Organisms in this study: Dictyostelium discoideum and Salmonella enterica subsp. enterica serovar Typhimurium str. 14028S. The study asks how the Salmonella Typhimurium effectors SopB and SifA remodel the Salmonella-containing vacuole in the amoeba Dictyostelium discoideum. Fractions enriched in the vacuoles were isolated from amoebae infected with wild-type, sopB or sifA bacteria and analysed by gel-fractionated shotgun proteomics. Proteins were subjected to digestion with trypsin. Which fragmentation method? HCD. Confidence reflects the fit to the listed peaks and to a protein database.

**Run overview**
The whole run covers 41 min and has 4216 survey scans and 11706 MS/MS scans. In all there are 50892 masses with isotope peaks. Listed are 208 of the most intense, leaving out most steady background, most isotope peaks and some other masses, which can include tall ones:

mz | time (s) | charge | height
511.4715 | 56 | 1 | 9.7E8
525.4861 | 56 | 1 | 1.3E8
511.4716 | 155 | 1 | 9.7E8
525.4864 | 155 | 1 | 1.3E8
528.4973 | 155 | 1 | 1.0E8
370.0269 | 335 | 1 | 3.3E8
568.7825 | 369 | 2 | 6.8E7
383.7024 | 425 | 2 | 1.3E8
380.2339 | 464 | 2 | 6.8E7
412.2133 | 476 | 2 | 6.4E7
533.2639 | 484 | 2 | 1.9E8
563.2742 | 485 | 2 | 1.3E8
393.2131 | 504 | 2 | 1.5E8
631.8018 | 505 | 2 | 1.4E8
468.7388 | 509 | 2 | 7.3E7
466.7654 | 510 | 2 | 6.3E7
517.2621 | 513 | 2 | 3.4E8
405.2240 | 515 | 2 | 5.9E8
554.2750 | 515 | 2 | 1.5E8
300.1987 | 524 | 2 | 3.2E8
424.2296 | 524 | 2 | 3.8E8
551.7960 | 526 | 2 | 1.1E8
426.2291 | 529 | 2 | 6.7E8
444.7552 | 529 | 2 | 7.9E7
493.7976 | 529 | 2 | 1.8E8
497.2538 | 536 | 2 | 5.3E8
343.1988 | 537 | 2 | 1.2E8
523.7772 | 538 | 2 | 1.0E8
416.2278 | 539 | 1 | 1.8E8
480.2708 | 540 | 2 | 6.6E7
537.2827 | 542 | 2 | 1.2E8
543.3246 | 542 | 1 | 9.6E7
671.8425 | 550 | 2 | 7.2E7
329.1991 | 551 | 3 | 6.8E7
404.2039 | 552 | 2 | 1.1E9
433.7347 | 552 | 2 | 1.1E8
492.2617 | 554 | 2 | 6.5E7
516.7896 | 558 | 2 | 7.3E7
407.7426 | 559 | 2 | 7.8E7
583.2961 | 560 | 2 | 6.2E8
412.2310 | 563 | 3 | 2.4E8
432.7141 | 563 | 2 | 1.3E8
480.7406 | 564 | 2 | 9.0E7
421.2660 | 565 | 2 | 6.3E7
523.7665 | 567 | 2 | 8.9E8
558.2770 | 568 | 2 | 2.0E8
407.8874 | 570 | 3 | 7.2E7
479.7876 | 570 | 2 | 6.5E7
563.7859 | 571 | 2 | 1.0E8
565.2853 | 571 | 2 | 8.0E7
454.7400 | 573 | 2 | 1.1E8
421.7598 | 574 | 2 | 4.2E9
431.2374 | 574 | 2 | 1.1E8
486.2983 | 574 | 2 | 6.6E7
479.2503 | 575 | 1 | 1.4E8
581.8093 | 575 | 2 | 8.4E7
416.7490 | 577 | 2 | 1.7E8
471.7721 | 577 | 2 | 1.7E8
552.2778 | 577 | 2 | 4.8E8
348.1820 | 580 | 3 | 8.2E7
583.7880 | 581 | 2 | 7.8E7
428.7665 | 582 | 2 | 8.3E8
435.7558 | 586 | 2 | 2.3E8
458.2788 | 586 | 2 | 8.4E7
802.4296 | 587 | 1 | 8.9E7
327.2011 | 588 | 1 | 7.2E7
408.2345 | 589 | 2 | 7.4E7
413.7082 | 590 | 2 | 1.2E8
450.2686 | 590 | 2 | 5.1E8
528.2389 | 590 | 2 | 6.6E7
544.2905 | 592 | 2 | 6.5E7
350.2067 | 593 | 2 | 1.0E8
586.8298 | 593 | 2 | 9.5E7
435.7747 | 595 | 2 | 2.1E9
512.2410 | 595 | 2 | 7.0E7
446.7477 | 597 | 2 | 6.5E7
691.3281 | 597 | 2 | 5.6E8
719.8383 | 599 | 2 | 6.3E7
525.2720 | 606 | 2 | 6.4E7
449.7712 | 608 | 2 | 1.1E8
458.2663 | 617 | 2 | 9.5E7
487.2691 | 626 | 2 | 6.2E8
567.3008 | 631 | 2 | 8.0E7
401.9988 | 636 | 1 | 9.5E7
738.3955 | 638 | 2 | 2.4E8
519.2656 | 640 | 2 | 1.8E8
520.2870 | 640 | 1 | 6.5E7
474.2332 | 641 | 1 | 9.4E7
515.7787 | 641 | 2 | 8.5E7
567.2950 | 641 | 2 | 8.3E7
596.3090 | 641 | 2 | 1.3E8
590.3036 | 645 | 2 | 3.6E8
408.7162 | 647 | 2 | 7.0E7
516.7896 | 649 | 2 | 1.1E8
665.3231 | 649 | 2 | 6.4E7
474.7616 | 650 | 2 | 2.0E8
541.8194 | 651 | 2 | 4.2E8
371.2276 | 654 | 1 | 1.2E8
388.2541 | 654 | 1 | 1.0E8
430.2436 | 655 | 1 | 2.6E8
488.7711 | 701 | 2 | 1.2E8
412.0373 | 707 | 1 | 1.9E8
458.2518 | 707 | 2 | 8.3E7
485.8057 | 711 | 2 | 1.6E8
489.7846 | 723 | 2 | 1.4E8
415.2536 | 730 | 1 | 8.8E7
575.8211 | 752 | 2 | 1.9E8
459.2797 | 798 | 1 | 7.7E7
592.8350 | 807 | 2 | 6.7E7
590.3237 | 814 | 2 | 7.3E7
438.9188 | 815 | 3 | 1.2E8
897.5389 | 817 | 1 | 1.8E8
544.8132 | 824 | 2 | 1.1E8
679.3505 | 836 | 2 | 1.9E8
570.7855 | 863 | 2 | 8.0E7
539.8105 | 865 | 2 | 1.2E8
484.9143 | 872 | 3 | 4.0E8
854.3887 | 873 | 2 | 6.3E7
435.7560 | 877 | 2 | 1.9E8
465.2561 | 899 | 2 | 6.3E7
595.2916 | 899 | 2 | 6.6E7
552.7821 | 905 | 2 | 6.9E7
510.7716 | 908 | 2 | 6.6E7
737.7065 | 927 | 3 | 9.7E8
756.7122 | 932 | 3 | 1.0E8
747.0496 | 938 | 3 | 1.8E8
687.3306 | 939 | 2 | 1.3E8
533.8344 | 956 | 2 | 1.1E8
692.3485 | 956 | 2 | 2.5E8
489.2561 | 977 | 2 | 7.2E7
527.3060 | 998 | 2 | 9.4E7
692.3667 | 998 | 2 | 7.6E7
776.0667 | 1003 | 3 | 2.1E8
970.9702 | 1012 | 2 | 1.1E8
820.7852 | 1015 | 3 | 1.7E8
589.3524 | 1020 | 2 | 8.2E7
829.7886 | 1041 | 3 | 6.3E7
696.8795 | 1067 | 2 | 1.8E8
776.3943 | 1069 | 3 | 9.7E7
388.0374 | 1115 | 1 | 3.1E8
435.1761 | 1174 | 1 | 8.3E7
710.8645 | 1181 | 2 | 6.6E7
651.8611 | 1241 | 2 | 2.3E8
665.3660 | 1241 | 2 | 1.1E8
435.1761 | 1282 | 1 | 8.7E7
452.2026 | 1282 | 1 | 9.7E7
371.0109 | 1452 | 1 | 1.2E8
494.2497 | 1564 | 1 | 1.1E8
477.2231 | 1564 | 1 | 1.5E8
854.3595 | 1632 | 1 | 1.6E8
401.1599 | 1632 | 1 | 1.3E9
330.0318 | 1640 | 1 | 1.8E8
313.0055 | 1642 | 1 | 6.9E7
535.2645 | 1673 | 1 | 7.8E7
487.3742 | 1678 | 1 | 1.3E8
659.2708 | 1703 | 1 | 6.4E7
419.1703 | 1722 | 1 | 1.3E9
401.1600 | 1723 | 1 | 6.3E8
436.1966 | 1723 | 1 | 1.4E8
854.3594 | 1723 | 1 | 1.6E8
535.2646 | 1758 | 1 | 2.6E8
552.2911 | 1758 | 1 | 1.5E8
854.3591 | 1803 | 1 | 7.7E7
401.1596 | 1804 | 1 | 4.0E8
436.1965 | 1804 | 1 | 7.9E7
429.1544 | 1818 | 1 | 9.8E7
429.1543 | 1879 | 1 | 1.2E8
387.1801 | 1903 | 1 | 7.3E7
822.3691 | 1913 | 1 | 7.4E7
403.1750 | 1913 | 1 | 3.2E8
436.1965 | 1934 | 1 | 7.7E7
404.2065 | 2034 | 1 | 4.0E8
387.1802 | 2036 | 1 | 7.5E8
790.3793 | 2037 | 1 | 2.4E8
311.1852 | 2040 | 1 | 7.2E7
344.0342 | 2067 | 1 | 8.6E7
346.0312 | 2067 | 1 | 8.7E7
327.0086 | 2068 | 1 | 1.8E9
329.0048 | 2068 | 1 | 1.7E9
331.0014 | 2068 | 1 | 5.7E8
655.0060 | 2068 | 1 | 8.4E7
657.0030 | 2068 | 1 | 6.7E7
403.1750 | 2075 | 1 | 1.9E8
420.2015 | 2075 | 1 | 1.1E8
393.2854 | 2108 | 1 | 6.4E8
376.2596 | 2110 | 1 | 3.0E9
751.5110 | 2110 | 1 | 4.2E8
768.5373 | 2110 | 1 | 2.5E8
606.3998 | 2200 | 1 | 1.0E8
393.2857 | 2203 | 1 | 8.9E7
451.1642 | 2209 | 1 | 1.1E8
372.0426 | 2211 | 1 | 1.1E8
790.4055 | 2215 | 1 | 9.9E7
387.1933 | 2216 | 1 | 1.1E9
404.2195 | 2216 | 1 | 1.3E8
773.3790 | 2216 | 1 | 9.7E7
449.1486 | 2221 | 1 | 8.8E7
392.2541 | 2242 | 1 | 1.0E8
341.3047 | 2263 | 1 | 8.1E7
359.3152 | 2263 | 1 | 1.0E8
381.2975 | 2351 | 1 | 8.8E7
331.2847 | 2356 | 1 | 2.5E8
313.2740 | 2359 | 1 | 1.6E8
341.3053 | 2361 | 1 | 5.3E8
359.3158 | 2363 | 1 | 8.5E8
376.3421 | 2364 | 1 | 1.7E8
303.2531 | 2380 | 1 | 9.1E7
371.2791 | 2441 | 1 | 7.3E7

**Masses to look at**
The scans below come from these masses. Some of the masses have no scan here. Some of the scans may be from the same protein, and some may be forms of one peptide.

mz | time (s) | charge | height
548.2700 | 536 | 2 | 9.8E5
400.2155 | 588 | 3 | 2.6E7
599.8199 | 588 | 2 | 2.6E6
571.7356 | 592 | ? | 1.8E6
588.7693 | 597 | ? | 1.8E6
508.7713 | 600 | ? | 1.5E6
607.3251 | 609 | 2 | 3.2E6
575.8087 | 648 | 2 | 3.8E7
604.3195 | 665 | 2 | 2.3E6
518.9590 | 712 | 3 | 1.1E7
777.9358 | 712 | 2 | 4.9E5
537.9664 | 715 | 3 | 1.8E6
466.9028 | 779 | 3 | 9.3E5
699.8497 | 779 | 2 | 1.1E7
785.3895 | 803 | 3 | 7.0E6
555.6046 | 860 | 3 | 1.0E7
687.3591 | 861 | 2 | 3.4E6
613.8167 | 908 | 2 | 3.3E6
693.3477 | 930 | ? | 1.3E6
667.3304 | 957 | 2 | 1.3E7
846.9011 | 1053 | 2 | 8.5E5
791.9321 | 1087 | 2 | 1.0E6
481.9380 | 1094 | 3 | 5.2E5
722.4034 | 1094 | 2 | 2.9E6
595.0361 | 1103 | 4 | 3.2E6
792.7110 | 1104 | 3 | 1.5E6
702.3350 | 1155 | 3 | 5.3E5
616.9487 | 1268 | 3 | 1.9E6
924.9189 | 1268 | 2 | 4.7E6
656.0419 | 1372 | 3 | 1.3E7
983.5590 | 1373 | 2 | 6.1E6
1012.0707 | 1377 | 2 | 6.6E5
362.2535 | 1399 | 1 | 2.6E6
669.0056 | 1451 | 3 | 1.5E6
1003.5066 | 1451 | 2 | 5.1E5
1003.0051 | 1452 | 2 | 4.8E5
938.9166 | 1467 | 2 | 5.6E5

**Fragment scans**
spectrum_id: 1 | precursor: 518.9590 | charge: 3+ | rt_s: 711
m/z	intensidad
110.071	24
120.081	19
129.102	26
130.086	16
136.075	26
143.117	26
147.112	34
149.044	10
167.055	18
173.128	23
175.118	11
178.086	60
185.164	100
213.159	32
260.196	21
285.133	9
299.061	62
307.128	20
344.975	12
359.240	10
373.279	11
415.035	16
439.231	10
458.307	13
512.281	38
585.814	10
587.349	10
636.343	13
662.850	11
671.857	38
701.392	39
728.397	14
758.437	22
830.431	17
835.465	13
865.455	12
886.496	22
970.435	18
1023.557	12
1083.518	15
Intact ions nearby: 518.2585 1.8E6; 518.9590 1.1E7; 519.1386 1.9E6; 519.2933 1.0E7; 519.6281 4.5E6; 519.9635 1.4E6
Potential peptides: {"VLATFHQANAELLK": 0.99}
Source protein: Delta-1-pyrroline-5-carboxylate dehydrogenase, mitochondrial (DDB_G0283293, Q54RA2)
Fragment matches:
ion	m/z
imm H	110.071
imm F	120.081
y1-H2O	129.102
y1-NH3	130.086
y1	147.112
a2	185.164
b2	213.159
y2	260.196
int. FH	285.133
y3	373.279
y9²⁺	512.281
y10²⁺	585.814
y11²⁺	636.343
y12-H2O²⁺	662.850
y12²⁺	671.857
y13²⁺	728.397
y7	758.437
y8	886.496
y9	1023.557

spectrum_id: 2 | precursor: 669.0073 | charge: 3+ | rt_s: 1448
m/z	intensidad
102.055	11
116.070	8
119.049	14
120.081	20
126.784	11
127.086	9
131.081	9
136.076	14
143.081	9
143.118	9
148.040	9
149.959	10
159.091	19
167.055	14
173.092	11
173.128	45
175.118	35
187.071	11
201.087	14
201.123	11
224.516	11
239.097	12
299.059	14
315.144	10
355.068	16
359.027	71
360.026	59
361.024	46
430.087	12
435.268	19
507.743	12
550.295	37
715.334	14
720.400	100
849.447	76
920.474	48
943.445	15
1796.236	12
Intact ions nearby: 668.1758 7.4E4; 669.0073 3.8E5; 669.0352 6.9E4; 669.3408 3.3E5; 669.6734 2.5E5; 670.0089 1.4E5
Potential peptides: {"TVWQAEIDAAAEGIDFLR": 0.99}
Source protein: Delta-1-pyrroline-5-carboxylate dehydrogenase, mitochondrial (DDB_G0283293, Q54RA2)
Fragment matches:
ion	m/z
imm E	102.055
imm F	120.081
int. AA	143.081
imm W	159.091
int. AE-CO	173.092
a2	173.128
y1	175.118
int. DA	187.071
int. AE	201.087
b2	201.123
int. WQ	315.144
y3	435.268
y4	550.295
b6	715.334
y6	720.400
y7	849.447
y8	920.474
b8	943.445

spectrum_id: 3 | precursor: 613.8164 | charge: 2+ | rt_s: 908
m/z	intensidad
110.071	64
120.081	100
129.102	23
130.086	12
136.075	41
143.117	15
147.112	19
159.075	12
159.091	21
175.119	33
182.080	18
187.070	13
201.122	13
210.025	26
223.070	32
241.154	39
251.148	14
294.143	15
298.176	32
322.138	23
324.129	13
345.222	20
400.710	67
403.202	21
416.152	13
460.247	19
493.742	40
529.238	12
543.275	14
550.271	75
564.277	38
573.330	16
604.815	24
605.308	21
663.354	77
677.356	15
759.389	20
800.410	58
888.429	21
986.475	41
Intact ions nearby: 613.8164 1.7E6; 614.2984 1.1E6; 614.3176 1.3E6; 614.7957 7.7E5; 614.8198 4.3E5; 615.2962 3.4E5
Potential peptides: {"(fo)-LVGEHLFNNR": 0.85}
Source protein: Delta-1-pyrroline-5-carboxylate dehydrogenase, mitochondrial (DDB_G0283293, Q54RA2)
Fragment matches:
ion	m/z
imm H	110.071
imm F	120.081
int. GE-CO	159.075
y1	175.119
int. GE	187.070
b2	241.154
int. HL	251.148
b3	298.176
int. GEH	324.129
y6²⁺	400.710
y3	403.202
y8²⁺	493.742
y9²⁺	543.275
y4	550.271
b5	564.277
precursor-H2O²⁺	604.815
precursor-NH3²⁺	605.308
y5	663.354
b6	677.356
y6	800.410
y8	986.475

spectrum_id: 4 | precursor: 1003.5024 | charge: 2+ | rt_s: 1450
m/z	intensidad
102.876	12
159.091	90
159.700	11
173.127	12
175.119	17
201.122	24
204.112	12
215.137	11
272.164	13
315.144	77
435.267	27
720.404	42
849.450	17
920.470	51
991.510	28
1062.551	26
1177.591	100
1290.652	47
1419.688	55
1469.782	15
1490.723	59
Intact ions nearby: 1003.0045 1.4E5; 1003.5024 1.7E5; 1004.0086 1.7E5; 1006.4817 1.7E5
Potential peptides: {"TVWQAEIDAAAEGIDFLR with an M+1 precursor": 0.98}
Source protein: Delta-1-pyrroline-5-carboxylate dehydrogenase, mitochondrial (DDB_G0283293, Q54RA2)
Fragment matches:
ion	m/z
imm W	159.091
a2	173.127
y1	175.119
b2	201.122
int. WQ	315.144
y3	435.267
y6	720.404
y7	849.450
y8	920.470
y9	991.510
y10	1062.551
y11	1177.591
y12	1290.652
y13	1419.688
y14	1490.723

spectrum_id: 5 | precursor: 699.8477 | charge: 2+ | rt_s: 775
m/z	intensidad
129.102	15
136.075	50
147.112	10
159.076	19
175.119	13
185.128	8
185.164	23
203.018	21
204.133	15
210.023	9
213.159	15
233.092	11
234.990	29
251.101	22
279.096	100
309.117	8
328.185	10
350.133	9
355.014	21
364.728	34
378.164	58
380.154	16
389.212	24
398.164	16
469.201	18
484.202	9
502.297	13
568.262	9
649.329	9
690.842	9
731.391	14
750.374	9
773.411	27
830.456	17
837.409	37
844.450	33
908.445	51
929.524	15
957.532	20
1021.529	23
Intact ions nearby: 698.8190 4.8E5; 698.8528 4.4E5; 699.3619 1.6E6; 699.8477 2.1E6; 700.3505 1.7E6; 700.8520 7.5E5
Potential peptides: {"YDVLASTM(ox)LGQGK": 0.99}
Source protein: Delta-1-pyrroline-5-carboxylate dehydrogenase, mitochondrial (DDB_G0283293, Q54RA2)
Fragment matches:
ion	m/z
y1-H2O	129.102
imm Y	136.075
y1	147.112
int. AS	159.076
int. LA	185.128
int. VL-CO	185.164
y2	204.133
int. VL	213.159
a2	251.101
b2	279.096
int. DVL	328.185
b3	378.164
y4	389.212
y5	502.297
y6	649.329
precursor-H2O²⁺	690.842
y8-CH4SO	773.411
y8	837.409
y9-CH4SO	844.450
y9	908.445
y10-CH4SO	957.532
y10	1021.529

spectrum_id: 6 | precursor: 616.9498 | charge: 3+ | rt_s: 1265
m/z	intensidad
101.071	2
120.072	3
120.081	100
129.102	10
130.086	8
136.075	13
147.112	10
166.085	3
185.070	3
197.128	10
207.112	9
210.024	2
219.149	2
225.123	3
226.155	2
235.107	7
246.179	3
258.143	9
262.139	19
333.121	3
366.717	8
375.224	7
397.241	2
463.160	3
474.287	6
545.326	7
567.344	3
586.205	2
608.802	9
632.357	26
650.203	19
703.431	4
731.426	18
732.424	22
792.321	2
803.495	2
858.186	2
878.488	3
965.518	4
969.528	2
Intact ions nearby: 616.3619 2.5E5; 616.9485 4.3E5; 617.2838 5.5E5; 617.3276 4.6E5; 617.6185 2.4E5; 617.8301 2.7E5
Potential peptides: {"M(ox)GQSDDFSSFVSAVIDK": 0.99}
Source protein: Delta-1-pyrroline-5-carboxylate dehydrogenase, mitochondrial (DDB_G0283293, Q54RA2)
Fragment matches:
ion	m/z
imm Q	101.071
imm F	120.081
y1-H2O	129.102
y1-NH3	130.086
y1	147.112
int. FS-CO	207.112
int. FS	235.107
int. VSA	258.143
y2	262.139
b3	333.121
y3	375.224
y4	474.287
y5	545.326
b6-CH4SO	586.205
y6	632.357
b6	650.203
y7	731.426
y8	878.488
y9	965.518

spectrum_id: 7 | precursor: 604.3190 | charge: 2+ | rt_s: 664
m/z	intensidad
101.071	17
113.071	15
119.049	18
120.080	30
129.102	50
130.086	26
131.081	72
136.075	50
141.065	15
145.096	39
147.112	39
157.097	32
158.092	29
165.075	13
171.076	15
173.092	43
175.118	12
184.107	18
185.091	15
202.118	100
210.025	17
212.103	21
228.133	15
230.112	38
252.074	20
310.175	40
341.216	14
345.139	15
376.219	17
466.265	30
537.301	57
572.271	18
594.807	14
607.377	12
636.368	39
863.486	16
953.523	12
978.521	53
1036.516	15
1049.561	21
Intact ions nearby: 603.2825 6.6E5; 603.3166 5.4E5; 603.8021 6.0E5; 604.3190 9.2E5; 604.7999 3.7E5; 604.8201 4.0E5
Potential peptides: {"(cam)-TADNLVAGVYK": 0.80}
Source protein: Delta-1-pyrroline-5-carboxylate dehydrogenase, mitochondrial (DDB_G0283293, Q54RA2), if the peptide is right
Fragment matches:
ion	m/z
y1-H2O	129.102
y1-NH3	130.086
a1	131.081
imm Y	136.075
y1	147.112
int. GV	157.097
a2	202.118
b2-H2O	212.103
int. NL	228.133
b2	230.112
y2	310.175
int. LVAG	341.216
b3	345.139
y4	466.265
y5	537.301
b5	572.271
y6	636.368
y9	978.521
y10	1049.561

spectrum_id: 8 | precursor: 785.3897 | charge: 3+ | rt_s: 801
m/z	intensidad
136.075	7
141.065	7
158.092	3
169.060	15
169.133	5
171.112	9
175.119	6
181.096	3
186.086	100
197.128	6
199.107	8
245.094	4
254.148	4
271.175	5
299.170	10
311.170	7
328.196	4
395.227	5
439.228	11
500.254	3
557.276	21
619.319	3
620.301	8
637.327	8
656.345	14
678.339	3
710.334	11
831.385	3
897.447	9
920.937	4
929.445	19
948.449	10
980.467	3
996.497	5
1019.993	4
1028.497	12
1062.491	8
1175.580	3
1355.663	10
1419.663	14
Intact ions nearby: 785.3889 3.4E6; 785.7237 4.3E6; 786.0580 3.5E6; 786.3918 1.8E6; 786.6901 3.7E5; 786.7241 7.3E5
Potential peptides: {"ANIPTPVNQPM(ox)LNYEVGSTHR": 0.99}
Source protein: Delta-1-pyrroline-5-carboxylate dehydrogenase, mitochondrial (DDB_G0283293, Q54RA2)
Fragment matches:
ion	m/z
imm Y	136.075
a2	158.092
b2-NH3	169.060
int. PV-CO	169.133
int. PT-CO	171.112
y1	175.119
int. PT-H2O	181.096
b2	186.086
int. PV	197.128
int. PT	199.107
int. PM(ox)	245.094
a3	271.175
b3	299.170
int. PVN	311.170
int. PTPV	395.227
int. PVNQ	439.228
y4	500.254
y5	557.276
int. PTPVNQ	637.327
y6	656.345
y12-CH4SO²⁺	678.339
y12²⁺	710.334
y14²⁺	831.385
y16-CH4SO²⁺	897.447
y16-NH3²⁺	920.937
y16²⁺	929.445
y8	948.449
y18-CH4SO²⁺	996.497
y18²⁺	1028.497
y9	1062.491
y10	1175.580
y12-CH4SO	1355.663
y12	1419.663

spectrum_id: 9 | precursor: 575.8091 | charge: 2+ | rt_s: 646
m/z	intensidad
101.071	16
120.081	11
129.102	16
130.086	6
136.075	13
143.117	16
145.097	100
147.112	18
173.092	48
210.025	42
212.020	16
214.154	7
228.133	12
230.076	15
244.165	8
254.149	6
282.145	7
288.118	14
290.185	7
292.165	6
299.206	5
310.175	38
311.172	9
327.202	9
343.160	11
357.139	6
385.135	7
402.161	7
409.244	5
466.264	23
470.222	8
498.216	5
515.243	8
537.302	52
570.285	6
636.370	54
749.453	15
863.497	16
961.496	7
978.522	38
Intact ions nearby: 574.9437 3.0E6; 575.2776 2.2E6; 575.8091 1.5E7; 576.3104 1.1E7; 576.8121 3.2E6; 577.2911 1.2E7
Potential peptides: {"TADNLVAGVYK": 0.99}
Source protein: Delta-1-pyrroline-5-carboxylate dehydrogenase, mitochondrial (DDB_G0283293, Q54RA2)
Fragment matches:
ion	m/z
y1-H2O	129.102
y1-NH3	130.086
imm Y	136.075
a2	145.097
y1	147.112
b2	173.092
int. NL	228.133
int. DN	230.076
b3	288.118
y2-H2O	292.165
y2	310.175
int. NLV	327.202
int. DNL	343.160
b4-NH3	385.135
b4	402.161
y3	409.244
y4	466.264
b5-NH3	498.216
b5	515.243
y5	537.302
y6	636.370
y7	749.453
y8	863.497
y9-NH3	961.496
y9	978.522

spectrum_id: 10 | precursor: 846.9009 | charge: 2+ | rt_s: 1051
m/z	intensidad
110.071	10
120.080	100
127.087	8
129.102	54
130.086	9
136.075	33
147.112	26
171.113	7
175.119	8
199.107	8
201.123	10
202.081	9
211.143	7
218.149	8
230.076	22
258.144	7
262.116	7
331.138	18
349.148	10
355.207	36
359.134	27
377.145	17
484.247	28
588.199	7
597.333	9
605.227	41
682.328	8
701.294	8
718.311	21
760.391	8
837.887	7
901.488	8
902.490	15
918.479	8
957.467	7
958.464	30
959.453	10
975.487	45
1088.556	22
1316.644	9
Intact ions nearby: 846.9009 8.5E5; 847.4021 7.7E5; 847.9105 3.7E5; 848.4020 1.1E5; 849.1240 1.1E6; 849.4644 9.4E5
Potential peptides: {"(fo)-NSFNNIQSYIEHAK": 0.85, "NS(fo)FNNIQSYIEHAK": 0.05}
Same sequence; the site is what is uncertain.
Source protein: Delta-1-pyrroline-5-carboxylate dehydrogenase, mitochondrial (DDB_G0283293, Q54RA2)
Fragment matches for the leading candidate:
ion	m/z
imm H	110.071
imm F	120.080
y1-H2O	129.102
y1-NH3	130.086
imm Y	136.075
y1	147.112
y2-NH3	201.123
a2	202.081
y2	218.149
b2	230.076
int. FN	262.116
a3	349.148
y3	355.207
b3-H2O	359.134
b3	377.145
y4	484.247
b5-NH3	588.199
y5	597.333
b5	605.227
b6-NH3	701.294
b6	718.311
y6	760.391
precursor-H2O²⁺	837.887
y8-H2O	957.467
y8-NH3	958.464
y8	975.487
y9	1088.556
y11	1316.644

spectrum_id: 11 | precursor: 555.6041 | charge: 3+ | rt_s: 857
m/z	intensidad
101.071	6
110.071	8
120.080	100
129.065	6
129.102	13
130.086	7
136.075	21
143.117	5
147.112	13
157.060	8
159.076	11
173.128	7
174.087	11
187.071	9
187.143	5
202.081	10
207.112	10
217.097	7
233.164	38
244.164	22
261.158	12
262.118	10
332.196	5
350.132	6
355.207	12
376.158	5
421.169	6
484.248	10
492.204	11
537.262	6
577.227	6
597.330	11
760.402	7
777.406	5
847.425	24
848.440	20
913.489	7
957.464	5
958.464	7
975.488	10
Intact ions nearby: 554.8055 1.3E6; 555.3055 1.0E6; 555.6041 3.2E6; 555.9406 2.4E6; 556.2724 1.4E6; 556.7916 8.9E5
Relative to scan 10, this peptide measures about 28.00 Da lighter. Recurring here: scan 10's y1, y3, y4, y5, y6 and y8. Moved by the same mass: scan 10's b2 to 202.081, b5 to 577.227.
Potential peptides: {"NSFNNIQSYIEHAK": 0.99}
Source protein: Delta-1-pyrroline-5-carboxylate dehydrogenase, mitochondrial (DDB_G0283293, Q54RA2)
Fragment matches:
ion	m/z
imm Q	101.071
imm H	110.071
imm F	120.080
y1-H2O	129.102
y1-NH3	130.086
imm Y	136.075
y1	147.112
a2	174.087
b2	202.081
int. FN	262.118
y3	355.207
int. FNN	376.158
y4	484.248
b5	577.227
y5	597.330
y6	760.402
y7	847.425
y8-H2O	957.464
y8-NH3	958.464
y8	975.488

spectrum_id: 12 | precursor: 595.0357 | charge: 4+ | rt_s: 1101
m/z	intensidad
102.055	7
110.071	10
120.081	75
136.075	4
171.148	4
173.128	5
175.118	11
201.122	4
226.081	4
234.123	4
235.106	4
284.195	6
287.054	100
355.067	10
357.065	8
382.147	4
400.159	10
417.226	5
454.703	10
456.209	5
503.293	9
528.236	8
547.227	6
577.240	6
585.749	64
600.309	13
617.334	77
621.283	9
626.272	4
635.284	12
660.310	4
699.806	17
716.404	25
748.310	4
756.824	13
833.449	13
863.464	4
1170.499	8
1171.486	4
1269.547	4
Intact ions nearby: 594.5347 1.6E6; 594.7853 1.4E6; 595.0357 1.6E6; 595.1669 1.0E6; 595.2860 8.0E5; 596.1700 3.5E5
Potential peptides: {"DFHFLHNSGDVENFVNNTLR with an M+2 precursor": 0.99}
Source protein: Delta-1-pyrroline-5-carboxylate dehydrogenase, mitochondrial (DDB_G0283293, Q54RA2)
Fragment matches:
ion	m/z
imm E	102.055
imm H	110.071
imm F	120.081
y1	175.118
a2	235.106
b3-H2O	382.147
b3	400.159
b7²⁺	456.209
y4	503.293
b9²⁺	528.236
b4	547.227
b10-NH3²⁺	577.240
b10²⁺	585.749
y5-NH3	600.309
y5	617.334
b11-H2O²⁺	626.272
b11²⁺	635.284
b5	660.310
b12²⁺	699.806
y6	716.404
b13-NH3²⁺	748.310
b13²⁺	756.824
y7	863.464
b10	1170.499
b11	1269.547

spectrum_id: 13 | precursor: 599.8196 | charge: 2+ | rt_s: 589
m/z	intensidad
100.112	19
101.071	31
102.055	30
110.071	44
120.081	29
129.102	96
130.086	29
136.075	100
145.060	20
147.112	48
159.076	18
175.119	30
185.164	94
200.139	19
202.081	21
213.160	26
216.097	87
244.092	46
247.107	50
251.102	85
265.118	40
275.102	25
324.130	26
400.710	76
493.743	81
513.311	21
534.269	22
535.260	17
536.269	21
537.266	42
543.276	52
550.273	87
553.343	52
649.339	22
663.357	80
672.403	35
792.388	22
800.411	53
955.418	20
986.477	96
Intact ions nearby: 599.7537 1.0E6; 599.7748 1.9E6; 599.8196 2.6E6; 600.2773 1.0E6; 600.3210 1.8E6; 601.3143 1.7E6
Compared with scan 3, the neutral mass is about 27.99 Da lighter. Shared peaks include scan 3's y1, y4, y5, y6, y6²⁺, y8, y8²⁺ and y9²⁺. Shifted by that mass: scan 3's b2 to 213.160.
Potential peptides: {"LVGEHLFNNR": 0.99}
Source protein: Delta-1-pyrroline-5-carboxylate dehydrogenase, mitochondrial (DDB_G0283293, Q54RA2)
Fragment matches:
ion	m/z
imm E	102.055
imm H	110.071
imm F	120.081
y1	175.119
a2	185.164
b2	213.160
int. GEH	324.130
y6²⁺	400.710
y8²⁺	493.743
y9-H2O²⁺	534.269
y9²⁺	543.276
y4	550.273
y5	663.357
y6	800.411
y8	986.477

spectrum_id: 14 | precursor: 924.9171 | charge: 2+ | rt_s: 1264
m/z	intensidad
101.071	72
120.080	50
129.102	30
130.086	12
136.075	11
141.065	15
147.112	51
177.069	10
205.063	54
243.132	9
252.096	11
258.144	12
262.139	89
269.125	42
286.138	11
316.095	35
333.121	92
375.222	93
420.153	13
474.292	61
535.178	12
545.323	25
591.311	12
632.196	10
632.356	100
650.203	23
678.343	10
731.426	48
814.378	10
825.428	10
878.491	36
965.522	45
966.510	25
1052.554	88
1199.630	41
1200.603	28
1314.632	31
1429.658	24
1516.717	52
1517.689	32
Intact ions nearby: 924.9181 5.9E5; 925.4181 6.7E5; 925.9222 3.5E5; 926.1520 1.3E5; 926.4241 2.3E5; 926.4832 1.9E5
Same neutral mass as scan 6, in a different charge state and at about the same time. The peaks in common include scan 6's y2, y3, y4, y5, y6, y7, y8 and y9.
Potential peptides: {"M(ox)GQSDDFSSFVSAVIDK": 0.99}
Source protein: Delta-1-pyrroline-5-carboxylate dehydrogenase, mitochondrial (DDB_G0283293, Q54RA2)
Fragment matches:
ion	m/z
imm Q	101.071
imm F	120.080
y1-H2O	129.102
y1-NH3	130.086
b2-CH4SO	141.065
y1	147.112
a2	177.069
b2	205.063
int. VSA	258.144
y2	262.139
b3-CH4SO	269.125
b3-NH3	316.095
b3	333.121
y3	375.222
b4	420.153
y4	474.292
b5	535.178
y5	545.323
y11-H2O²⁺	591.311
b6-H2O	632.196
y6	632.356
b6	650.203
y7	731.426
y15-NH3²⁺	814.378
y8	878.491
y9	965.522
y10	1052.554
y11	1199.630
y12	1314.632
y13	1429.658
y14	1516.717

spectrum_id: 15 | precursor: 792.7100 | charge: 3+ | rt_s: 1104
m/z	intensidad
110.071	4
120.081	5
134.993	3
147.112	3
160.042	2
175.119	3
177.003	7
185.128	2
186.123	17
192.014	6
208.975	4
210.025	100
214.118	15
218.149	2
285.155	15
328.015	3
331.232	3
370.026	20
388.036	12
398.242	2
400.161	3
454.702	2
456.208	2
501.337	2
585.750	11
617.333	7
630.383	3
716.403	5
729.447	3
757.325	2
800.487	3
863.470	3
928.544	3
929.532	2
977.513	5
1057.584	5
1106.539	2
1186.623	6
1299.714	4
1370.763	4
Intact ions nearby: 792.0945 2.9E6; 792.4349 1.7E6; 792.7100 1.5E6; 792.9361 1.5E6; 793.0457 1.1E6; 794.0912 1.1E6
Potential peptides: {"DFHFLHNSGDVENFVNNTLR with an M+1 precursor": 0.90}
Source protein: Delta-1-pyrroline-5-carboxylate dehydrogenase, mitochondrial (DDB_G0283293, Q54RA2)
Fragment matches:
ion	m/z
imm H	110.071
imm F	120.081
y1	175.119
y3-H2O²⁺	186.123
b3	400.161
b7²⁺	456.208
b10²⁺	585.750
y5	617.333
y6	716.403
y7	863.470
y8	977.513

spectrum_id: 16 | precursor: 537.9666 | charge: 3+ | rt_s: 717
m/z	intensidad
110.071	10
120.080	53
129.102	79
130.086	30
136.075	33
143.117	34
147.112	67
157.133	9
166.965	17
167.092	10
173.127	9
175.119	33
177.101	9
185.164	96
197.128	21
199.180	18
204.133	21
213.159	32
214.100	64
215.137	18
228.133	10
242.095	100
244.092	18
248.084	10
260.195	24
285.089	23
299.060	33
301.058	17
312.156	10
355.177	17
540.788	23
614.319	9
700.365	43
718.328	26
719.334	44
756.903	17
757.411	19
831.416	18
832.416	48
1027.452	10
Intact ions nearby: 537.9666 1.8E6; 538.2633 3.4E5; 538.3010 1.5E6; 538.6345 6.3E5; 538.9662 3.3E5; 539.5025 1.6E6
Potential peptides: {"VLATFH(cam)QANAELLK": 0.20, "VLATFHQANAE(cam)LLK": 0.15}
Same sequence; the site is what is uncertain.
Source protein: Delta-1-pyrroline-5-carboxylate dehydrogenase, mitochondrial (DDB_G0283293, Q54RA2), if the peptide is right
Fragment matches for the leading candidate:
ion	m/z
imm H	110.071
imm F	120.080
y1-H2O	129.102
y1-NH3	130.086
y1	147.112
a2	185.164
b2	213.159
y2	260.195
y9²⁺	540.788
y10²⁺	614.319
y12²⁺	700.365
y13²⁺	756.903
y13²⁺ isotope	757.411

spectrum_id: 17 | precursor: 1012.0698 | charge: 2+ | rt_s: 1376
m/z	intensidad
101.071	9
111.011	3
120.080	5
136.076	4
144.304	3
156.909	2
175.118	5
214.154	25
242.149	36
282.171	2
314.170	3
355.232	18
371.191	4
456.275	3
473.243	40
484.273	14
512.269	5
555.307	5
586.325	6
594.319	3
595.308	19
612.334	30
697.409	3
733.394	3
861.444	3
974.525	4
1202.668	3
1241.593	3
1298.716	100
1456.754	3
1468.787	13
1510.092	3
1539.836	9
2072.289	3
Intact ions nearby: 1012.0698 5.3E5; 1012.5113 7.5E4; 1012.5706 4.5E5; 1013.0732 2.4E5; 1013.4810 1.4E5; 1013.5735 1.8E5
Potential peptides: {"(cam)-ALLEAGLPAGVIQFLPGSGR": 0.70}
Source protein: Delta-1-pyrroline-5-carboxylate dehydrogenase, mitochondrial (DDB_G0283293, Q54RA2), if the peptide is right
Fragment matches:
ion	m/z
a1	101.071
imm F	120.080
y1	175.118
a2	214.154
b2	242.149
int. LEA	314.170
b3	355.232
int. LEAG	371.191
a4	456.275
y5	473.243
b4	484.273
b5	555.307
y6	586.325
b6-H2O	594.319
b6	612.334
y14-H2O²⁺	697.409
y7	733.394
y8	861.444
y9	974.525
y13	1298.716
y16	1539.836

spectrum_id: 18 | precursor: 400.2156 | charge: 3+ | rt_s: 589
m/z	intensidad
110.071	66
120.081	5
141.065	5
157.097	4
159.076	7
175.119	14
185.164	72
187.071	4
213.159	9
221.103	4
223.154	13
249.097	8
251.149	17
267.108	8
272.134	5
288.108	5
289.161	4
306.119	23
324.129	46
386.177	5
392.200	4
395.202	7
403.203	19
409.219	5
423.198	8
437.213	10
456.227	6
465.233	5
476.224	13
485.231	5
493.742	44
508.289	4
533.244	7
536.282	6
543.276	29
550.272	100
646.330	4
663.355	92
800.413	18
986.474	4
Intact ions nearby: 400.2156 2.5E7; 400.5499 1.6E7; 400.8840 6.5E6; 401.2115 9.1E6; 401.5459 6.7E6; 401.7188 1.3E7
The same neutral mass as scan 13, in a different charge state and at about the same time. Shared peaks include scan 13's b2, y1, y4, y5, y6, y8, y8²⁺ and y9²⁺.
Potential peptides: {"LVGEHLFNNR": 0.99}
Source protein: Delta-1-pyrroline-5-carboxylate dehydrogenase, mitochondrial (DDB_G0283293, Q54RA2)
Fragment matches:
ion	m/z
imm H	110.071
imm F	120.081
int. VG	157.097
int. GE-CO	159.076
y1	175.119
a2	185.164
int. GE	187.071
b2	213.159
int. HL-CO	223.154
int. EH-H2O	249.097
int. HL	251.149
int. EH	267.108
y2-NH3	272.134
y2	289.161
int. GEH-H2O	306.119
int. GEH	324.129
y3-NH3	386.177
y6-NH3²⁺	392.200
y3	403.203
int. VGEH	423.198
int. GEHL	437.213
y7-H2O²⁺	456.227
y7²⁺	465.233
y8-NH3²⁺	485.231
y8²⁺	493.742
a5	508.289
y4-NH3	533.244
b5	536.282
y9²⁺	543.276
y4	550.272
y5-NH3	646.330
y5	663.355
y6	800.413
y8	986.474

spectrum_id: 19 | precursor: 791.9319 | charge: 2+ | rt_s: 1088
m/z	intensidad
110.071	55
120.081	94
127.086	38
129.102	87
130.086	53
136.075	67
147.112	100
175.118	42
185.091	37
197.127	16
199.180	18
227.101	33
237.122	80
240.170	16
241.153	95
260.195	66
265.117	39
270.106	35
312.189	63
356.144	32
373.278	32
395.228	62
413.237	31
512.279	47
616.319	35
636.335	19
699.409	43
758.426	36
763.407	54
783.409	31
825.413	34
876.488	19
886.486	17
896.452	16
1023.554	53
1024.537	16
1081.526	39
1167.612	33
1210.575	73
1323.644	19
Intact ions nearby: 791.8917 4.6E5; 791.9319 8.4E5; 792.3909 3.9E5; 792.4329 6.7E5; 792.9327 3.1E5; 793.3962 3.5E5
Compared with scan 1, the neutral mass is about 27.99 Da heavier. Recurring here: scan 1's y1, y2, y3, y7, y8, y9, y9²⁺ and y11²⁺. Shifted by that mass: that scan's b2 to 241.153.
Potential peptides: {"(fo)-VLATFHQANAELLK": 0.85}
Source protein: Delta-1-pyrroline-5-carboxylate dehydrogenase, mitochondrial (DDB_G0283293, Q54RA2)
Fragment matches:
ion	m/z
imm H	110.071
imm F	120.081
y1-H2O	129.102
y1-NH3	130.086
y1	147.112
b2	241.153
y2	260.195
b3	312.189
y3	373.278
b4-H2O	395.228
b4	413.237
y9²⁺	512.279
y11²⁺	636.335
y7	758.426
precursor-NH3²⁺	783.409
b7	825.413
y8	886.486
b8	896.452
y9	1023.554
b10	1081.526
b11	1210.575
b12	1323.644

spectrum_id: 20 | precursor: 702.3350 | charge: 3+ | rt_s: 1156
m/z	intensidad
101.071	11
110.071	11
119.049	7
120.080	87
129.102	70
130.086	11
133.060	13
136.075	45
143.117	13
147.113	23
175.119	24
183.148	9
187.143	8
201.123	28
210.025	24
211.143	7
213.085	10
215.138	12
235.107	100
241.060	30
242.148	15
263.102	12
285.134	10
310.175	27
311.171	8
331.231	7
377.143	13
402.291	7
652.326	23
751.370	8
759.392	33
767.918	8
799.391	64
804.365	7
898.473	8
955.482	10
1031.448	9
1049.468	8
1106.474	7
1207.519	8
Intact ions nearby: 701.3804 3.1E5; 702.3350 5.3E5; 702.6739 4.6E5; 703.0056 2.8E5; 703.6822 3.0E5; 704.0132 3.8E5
Potential peptides: {"N(deam)FSGLHFTGSTGVFNDIYK": 0.98}
Source protein: Delta-1-pyrroline-5-carboxylate dehydrogenase, mitochondrial (DDB_G0283293, Q54RA2)
Fragment matches:
ion	m/z
imm H	110.071
imm F	120.080
y1-H2O	129.102
y1-NH3	130.086
imm Y	136.075
y1	147.113
a2	235.107
b2	263.102
int. HF	285.134
y2	310.175
int. FND	377.143
y5	652.326
y6	799.391
b7	804.365
y7	898.473
y8	955.482
b10-H2O	1031.448
b10	1049.468
b12	1207.519

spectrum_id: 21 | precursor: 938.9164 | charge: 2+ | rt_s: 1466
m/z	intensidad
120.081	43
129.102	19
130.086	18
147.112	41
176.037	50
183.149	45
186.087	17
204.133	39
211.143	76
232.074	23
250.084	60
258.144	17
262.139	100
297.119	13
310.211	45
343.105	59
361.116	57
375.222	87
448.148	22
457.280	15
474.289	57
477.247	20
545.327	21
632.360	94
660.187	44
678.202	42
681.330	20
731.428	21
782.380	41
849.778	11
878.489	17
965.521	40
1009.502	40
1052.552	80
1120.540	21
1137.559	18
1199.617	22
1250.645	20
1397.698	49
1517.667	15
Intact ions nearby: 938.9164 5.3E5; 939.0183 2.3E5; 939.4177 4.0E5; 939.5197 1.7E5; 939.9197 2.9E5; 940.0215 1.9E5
Relative to scan 6, the neutral mass is about 27.99 Da heavier. Shared peaks include scan 6's y2, y3, y4, y5, y6, y7, y8 and y9. Moved by the same mass: that scan's b3 to 361.116, b6 to 678.202.
Potential peptides: {"(fo)-M(ox)GQSDDFSSFVSAVIDK": 0.90}
Source protein: Delta-1-pyrroline-5-carboxylate dehydrogenase, mitochondrial (DDB_G0283293, Q54RA2)
Fragment matches:
ion	m/z
imm F	120.081
y1-H2O	129.102
y1-NH3	130.086
y1	147.112
b1	176.037
int. GQ	186.087
int. VSA	258.144
y2	262.139
b3-CH4SO	297.119
b3-H2O	343.105
b3	361.116
y3	375.222
b4	448.148
y4	474.289
y5	545.327
y6	632.360
b6-H2O	660.187
b6	678.202
y7	731.428
y8	878.489
y9	965.521
y10	1052.552
y11	1199.617

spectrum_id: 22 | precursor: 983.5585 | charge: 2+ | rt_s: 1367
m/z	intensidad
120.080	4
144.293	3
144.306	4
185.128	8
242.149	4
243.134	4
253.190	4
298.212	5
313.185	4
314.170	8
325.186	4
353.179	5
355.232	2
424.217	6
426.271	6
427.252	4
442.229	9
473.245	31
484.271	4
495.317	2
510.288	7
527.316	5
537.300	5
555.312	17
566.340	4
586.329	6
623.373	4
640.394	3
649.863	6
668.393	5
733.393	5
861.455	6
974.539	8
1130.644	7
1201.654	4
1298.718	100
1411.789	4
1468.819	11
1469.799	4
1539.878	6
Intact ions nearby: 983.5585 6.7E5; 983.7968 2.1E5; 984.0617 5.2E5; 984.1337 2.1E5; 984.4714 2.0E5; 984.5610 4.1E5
Potential peptides: {"ALLEAGLPAGVIQFLPGSGR": 0.99}
Source protein: Delta-1-pyrroline-5-carboxylate dehydrogenase, mitochondrial (DDB_G0283293, Q54RA2)
Fragment matches:
ion	m/z
imm F	120.080
b2	185.128
int. IQ	242.149
int. LE	243.134
b3	298.212
int. LEA	314.170
int. PAGV	325.186
b4	427.252
y5	473.245
a6	527.316
y10²⁺	537.300
b6	555.312
y6	586.329
y13²⁺	649.863
b7	668.393
y7	733.393
y8	861.455
y9	974.539
y12	1201.654
y13	1298.718
y14	1411.789
y15	1468.819

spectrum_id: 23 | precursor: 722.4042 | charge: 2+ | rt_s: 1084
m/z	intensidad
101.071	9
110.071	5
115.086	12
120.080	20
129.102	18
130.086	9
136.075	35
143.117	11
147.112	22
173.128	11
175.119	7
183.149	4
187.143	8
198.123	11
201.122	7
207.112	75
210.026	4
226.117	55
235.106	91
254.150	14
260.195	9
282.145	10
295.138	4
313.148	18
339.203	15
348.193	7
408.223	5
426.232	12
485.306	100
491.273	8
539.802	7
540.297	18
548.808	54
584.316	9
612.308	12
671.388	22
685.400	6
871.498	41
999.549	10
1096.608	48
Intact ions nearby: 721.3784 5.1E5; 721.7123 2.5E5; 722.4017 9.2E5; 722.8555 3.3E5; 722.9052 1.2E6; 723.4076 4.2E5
Potential peptides: {"AYIPQSLWPQIK": 0.99}
Source protein: Delta-1-pyrroline-5-carboxylate dehydrogenase, mitochondrial (DDB_G0283293, Q54RA2)
Fragment matches:
ion	m/z
imm Q	101.071
y1-H2O	129.102
y1-NH3	130.086
imm Y	136.075
y1	147.112
int. SL-CO	173.128
int. PQ-CO	198.123
int. SL	201.122
a2	207.112
int. PQ	226.117
b2	235.106
y2	260.195
int. PQS-H2O	295.138
int. PQS	313.148
int. IPQ	339.203
b3	348.193
int. IPQS	426.232
y4	485.306
y8-H2O²⁺	491.273
y9-H2O²⁺	539.802
y9-NH3²⁺	540.297
y9²⁺	548.808
int. PQSLW	612.308
y5	671.388
y7	871.498
y8	999.549
y9	1096.608

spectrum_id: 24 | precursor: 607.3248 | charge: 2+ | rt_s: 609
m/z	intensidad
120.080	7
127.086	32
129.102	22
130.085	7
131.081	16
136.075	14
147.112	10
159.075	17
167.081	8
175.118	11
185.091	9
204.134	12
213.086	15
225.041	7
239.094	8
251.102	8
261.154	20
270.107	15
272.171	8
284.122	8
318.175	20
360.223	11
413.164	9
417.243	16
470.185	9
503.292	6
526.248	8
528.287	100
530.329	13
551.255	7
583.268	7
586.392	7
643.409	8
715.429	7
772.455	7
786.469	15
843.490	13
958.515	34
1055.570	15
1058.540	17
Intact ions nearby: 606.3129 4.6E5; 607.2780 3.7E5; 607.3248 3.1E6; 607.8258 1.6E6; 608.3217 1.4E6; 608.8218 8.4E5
Potential peptides: {"ASPDAE(cam)IIVGGK": 0.20, "ASPD(cam)AEIIVGGK": 0.15}
Same sequence; the site is what is uncertain.
Source protein: Delta-1-pyrroline-5-carboxylate dehydrogenase, mitochondrial (DDB_G0283293, Q54RA2), if the peptide is right
Fragment matches for the leading candidate:
ion	m/z
y1-H2O	129.102
y1-NH3	130.085
a2	131.081
y1	147.112
b2	159.075
int. SP-H2O	167.081
int. SP	185.091
y2	204.134
int. PD	213.086
y3	261.154
int. PDA	284.122
y4	360.223
int. PDAE(cam)	470.185
y10²⁺	528.287
int. PDAE(cam)I	583.268
y6	586.392
y7	772.455
y8	843.490
y9	958.515
y10	1055.570

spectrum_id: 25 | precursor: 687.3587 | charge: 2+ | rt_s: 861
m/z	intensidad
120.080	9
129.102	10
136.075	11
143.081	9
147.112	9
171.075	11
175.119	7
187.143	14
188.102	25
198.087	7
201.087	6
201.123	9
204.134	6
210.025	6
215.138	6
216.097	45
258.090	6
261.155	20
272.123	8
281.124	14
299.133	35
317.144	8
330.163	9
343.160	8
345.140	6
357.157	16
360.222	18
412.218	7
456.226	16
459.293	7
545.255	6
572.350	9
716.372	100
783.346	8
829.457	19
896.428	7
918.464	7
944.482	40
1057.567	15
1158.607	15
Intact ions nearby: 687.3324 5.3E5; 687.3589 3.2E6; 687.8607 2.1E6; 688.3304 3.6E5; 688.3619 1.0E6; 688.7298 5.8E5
Potential peptides: {"NTTIDIPC(cam)VVGGK": 0.99}
Source protein: Delta-1-pyrroline-5-carboxylate dehydrogenase, mitochondrial (DDB_G0283293, Q54RA2)
Fragment matches:
ion	m/z
y1-H2O	129.102
y1	147.112
int. TI-CO	187.143
a2	188.102
b2-H2O	198.087
y2	204.134
int. TI	215.138
b2	216.097
int. PC(cam)	258.090
y3	261.155
b3-H2O	299.133
b3	317.144
int. TID	330.163
int. PC(cam)V	357.157
y4	360.222
b4-H2O	412.218
int. PC(cam)VV	456.226
y5	459.293
b5	545.255
y7	716.372
y8	829.457
y9	944.482
y10	1057.567
y11	1158.607

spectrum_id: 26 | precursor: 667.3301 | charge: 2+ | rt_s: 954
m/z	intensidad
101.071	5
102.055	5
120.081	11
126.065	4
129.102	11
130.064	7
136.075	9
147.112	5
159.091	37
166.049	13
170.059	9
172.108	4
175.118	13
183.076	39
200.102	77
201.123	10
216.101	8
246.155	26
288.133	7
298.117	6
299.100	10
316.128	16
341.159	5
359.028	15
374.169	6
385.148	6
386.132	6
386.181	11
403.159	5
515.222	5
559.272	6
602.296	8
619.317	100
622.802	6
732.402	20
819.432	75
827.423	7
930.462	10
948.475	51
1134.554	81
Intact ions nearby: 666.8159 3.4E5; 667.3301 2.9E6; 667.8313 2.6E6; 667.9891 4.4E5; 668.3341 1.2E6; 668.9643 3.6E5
Potential peptides: {"AQWESLPFEAR": 0.99}
Source protein: Delta-1-pyrroline-5-carboxylate dehydrogenase, mitochondrial (DDB_G0283293, Q54RA2)
Fragment matches:
ion	m/z
imm Q	101.071
imm E	102.055
imm F	120.081
imm W	159.091
a2	172.108
y1	175.118
b2-NH3	183.076
b2	200.102
int. SL	201.123
y2	246.155
int. WE-CO	288.133
int. WE-H2O	298.117
int. WE	316.128
int. PFE	374.169
int. WES-H2O	385.148
b3	386.181
int. WES	403.159
b4	515.222
y9-NH3²⁺	559.272
y5-NH3	602.296
y5	619.317
y10-H2O²⁺	622.802
y6	732.402
y7	819.432
y8-H2O	930.462
y8	948.475
y9	1134.554

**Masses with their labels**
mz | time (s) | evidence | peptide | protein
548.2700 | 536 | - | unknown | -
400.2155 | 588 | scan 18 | LVGEHLFNNR | DDB_G0283293
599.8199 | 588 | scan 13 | LVGEHLFNNR | DDB_G0283293
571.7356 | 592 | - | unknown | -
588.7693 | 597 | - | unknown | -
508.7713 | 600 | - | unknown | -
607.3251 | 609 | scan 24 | ASPDAE(cam)IIVGGK (only a guess) | DDB_G0283293, if the peptide is right
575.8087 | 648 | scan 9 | TADNLVAGVYK | DDB_G0283293
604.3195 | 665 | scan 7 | (cam)-TADNLVAGVYK (uncertain) | DDB_G0283293, if the peptide is right
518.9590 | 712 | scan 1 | VLATFHQANAELLK | DDB_G0283293
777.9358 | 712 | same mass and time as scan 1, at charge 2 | VLATFHQANAELLK | DDB_G0283293
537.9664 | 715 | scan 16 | VLATFH(cam)QANAELLK (only a guess) | DDB_G0283293, if the peptide is right
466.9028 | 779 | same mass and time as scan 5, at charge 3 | YDVLASTM(ox)LGQGK | DDB_G0283293
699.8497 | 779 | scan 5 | YDVLASTM(ox)LGQGK | DDB_G0283293
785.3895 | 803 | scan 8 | ANIPTPVNQPM(ox)LNYEVGSTHR | DDB_G0283293
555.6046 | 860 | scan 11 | NSFNNIQSYIEHAK | DDB_G0283293
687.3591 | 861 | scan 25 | NTTIDIPC(cam)VVGGK | DDB_G0283293
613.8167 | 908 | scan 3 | (fo)-LVGEHLFNNR | DDB_G0283293
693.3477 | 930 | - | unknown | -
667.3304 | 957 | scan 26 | AQWESLPFEAR | DDB_G0283293
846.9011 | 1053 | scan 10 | (fo)-NSFNNIQSYIEHAK (site uncertain) | DDB_G0283293
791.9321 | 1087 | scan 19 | (fo)-VLATFHQANAELLK | DDB_G0283293
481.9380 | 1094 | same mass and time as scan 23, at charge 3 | AYIPQSLWPQIK | DDB_G0283293
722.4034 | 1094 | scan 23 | AYIPQSLWPQIK | DDB_G0283293
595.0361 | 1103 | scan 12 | DFHFLHNSGDVENFVNNTLR with an M+2 precursor | DDB_G0283293
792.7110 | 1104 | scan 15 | DFHFLHNSGDVENFVNNTLR with an M+1 precursor | DDB_G0283293
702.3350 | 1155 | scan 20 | N(deam)FSGLHFTGSTGVFNDIYK | DDB_G0283293
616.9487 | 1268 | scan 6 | M(ox)GQSDDFSSFVSAVIDK | DDB_G0283293
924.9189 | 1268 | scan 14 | M(ox)GQSDDFSSFVSAVIDK | DDB_G0283293
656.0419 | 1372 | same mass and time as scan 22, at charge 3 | ALLEAGLPAGVIQFLPGSGR | DDB_G0283293
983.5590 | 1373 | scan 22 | ALLEAGLPAGVIQFLPGSGR | DDB_G0283293
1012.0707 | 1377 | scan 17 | (cam)-ALLEAGLPAGVIQFLPGSGR (uncertain) | DDB_G0283293, if the peptide is right
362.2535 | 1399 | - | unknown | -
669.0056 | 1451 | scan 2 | TVWQAEIDAAAEGIDFLR | DDB_G0283293
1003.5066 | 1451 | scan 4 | TVWQAEIDAAAEGIDFLR with an M+1 precursor | DDB_G0283293
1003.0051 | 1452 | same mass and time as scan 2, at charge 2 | TVWQAEIDAAAEGIDFLR | DDB_G0283293
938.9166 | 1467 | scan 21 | (fo)-M(ox)GQSDDFSSFVSAVIDK | DDB_G0283293

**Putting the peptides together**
- Scans 1, 2, 3, 4, 5, 6, 8, 9, 10, 11, 12, 13, 14, 15, 18, 19, 20, 21, 22, 23, 25 and 26: 14 peptides of Delta-1-pyrroline-5-carboxylate dehydrogenase, mitochondrial (DDB_G0283293, Q54RA2). These scans cover residues 16-36, 48-60, 79-92, 103-113, 130-160, 238-286, 288-298, 311-330, 346-357 and 369-399 of its 558 residues. Scans 7, 16, 17 and 24 may belong here too.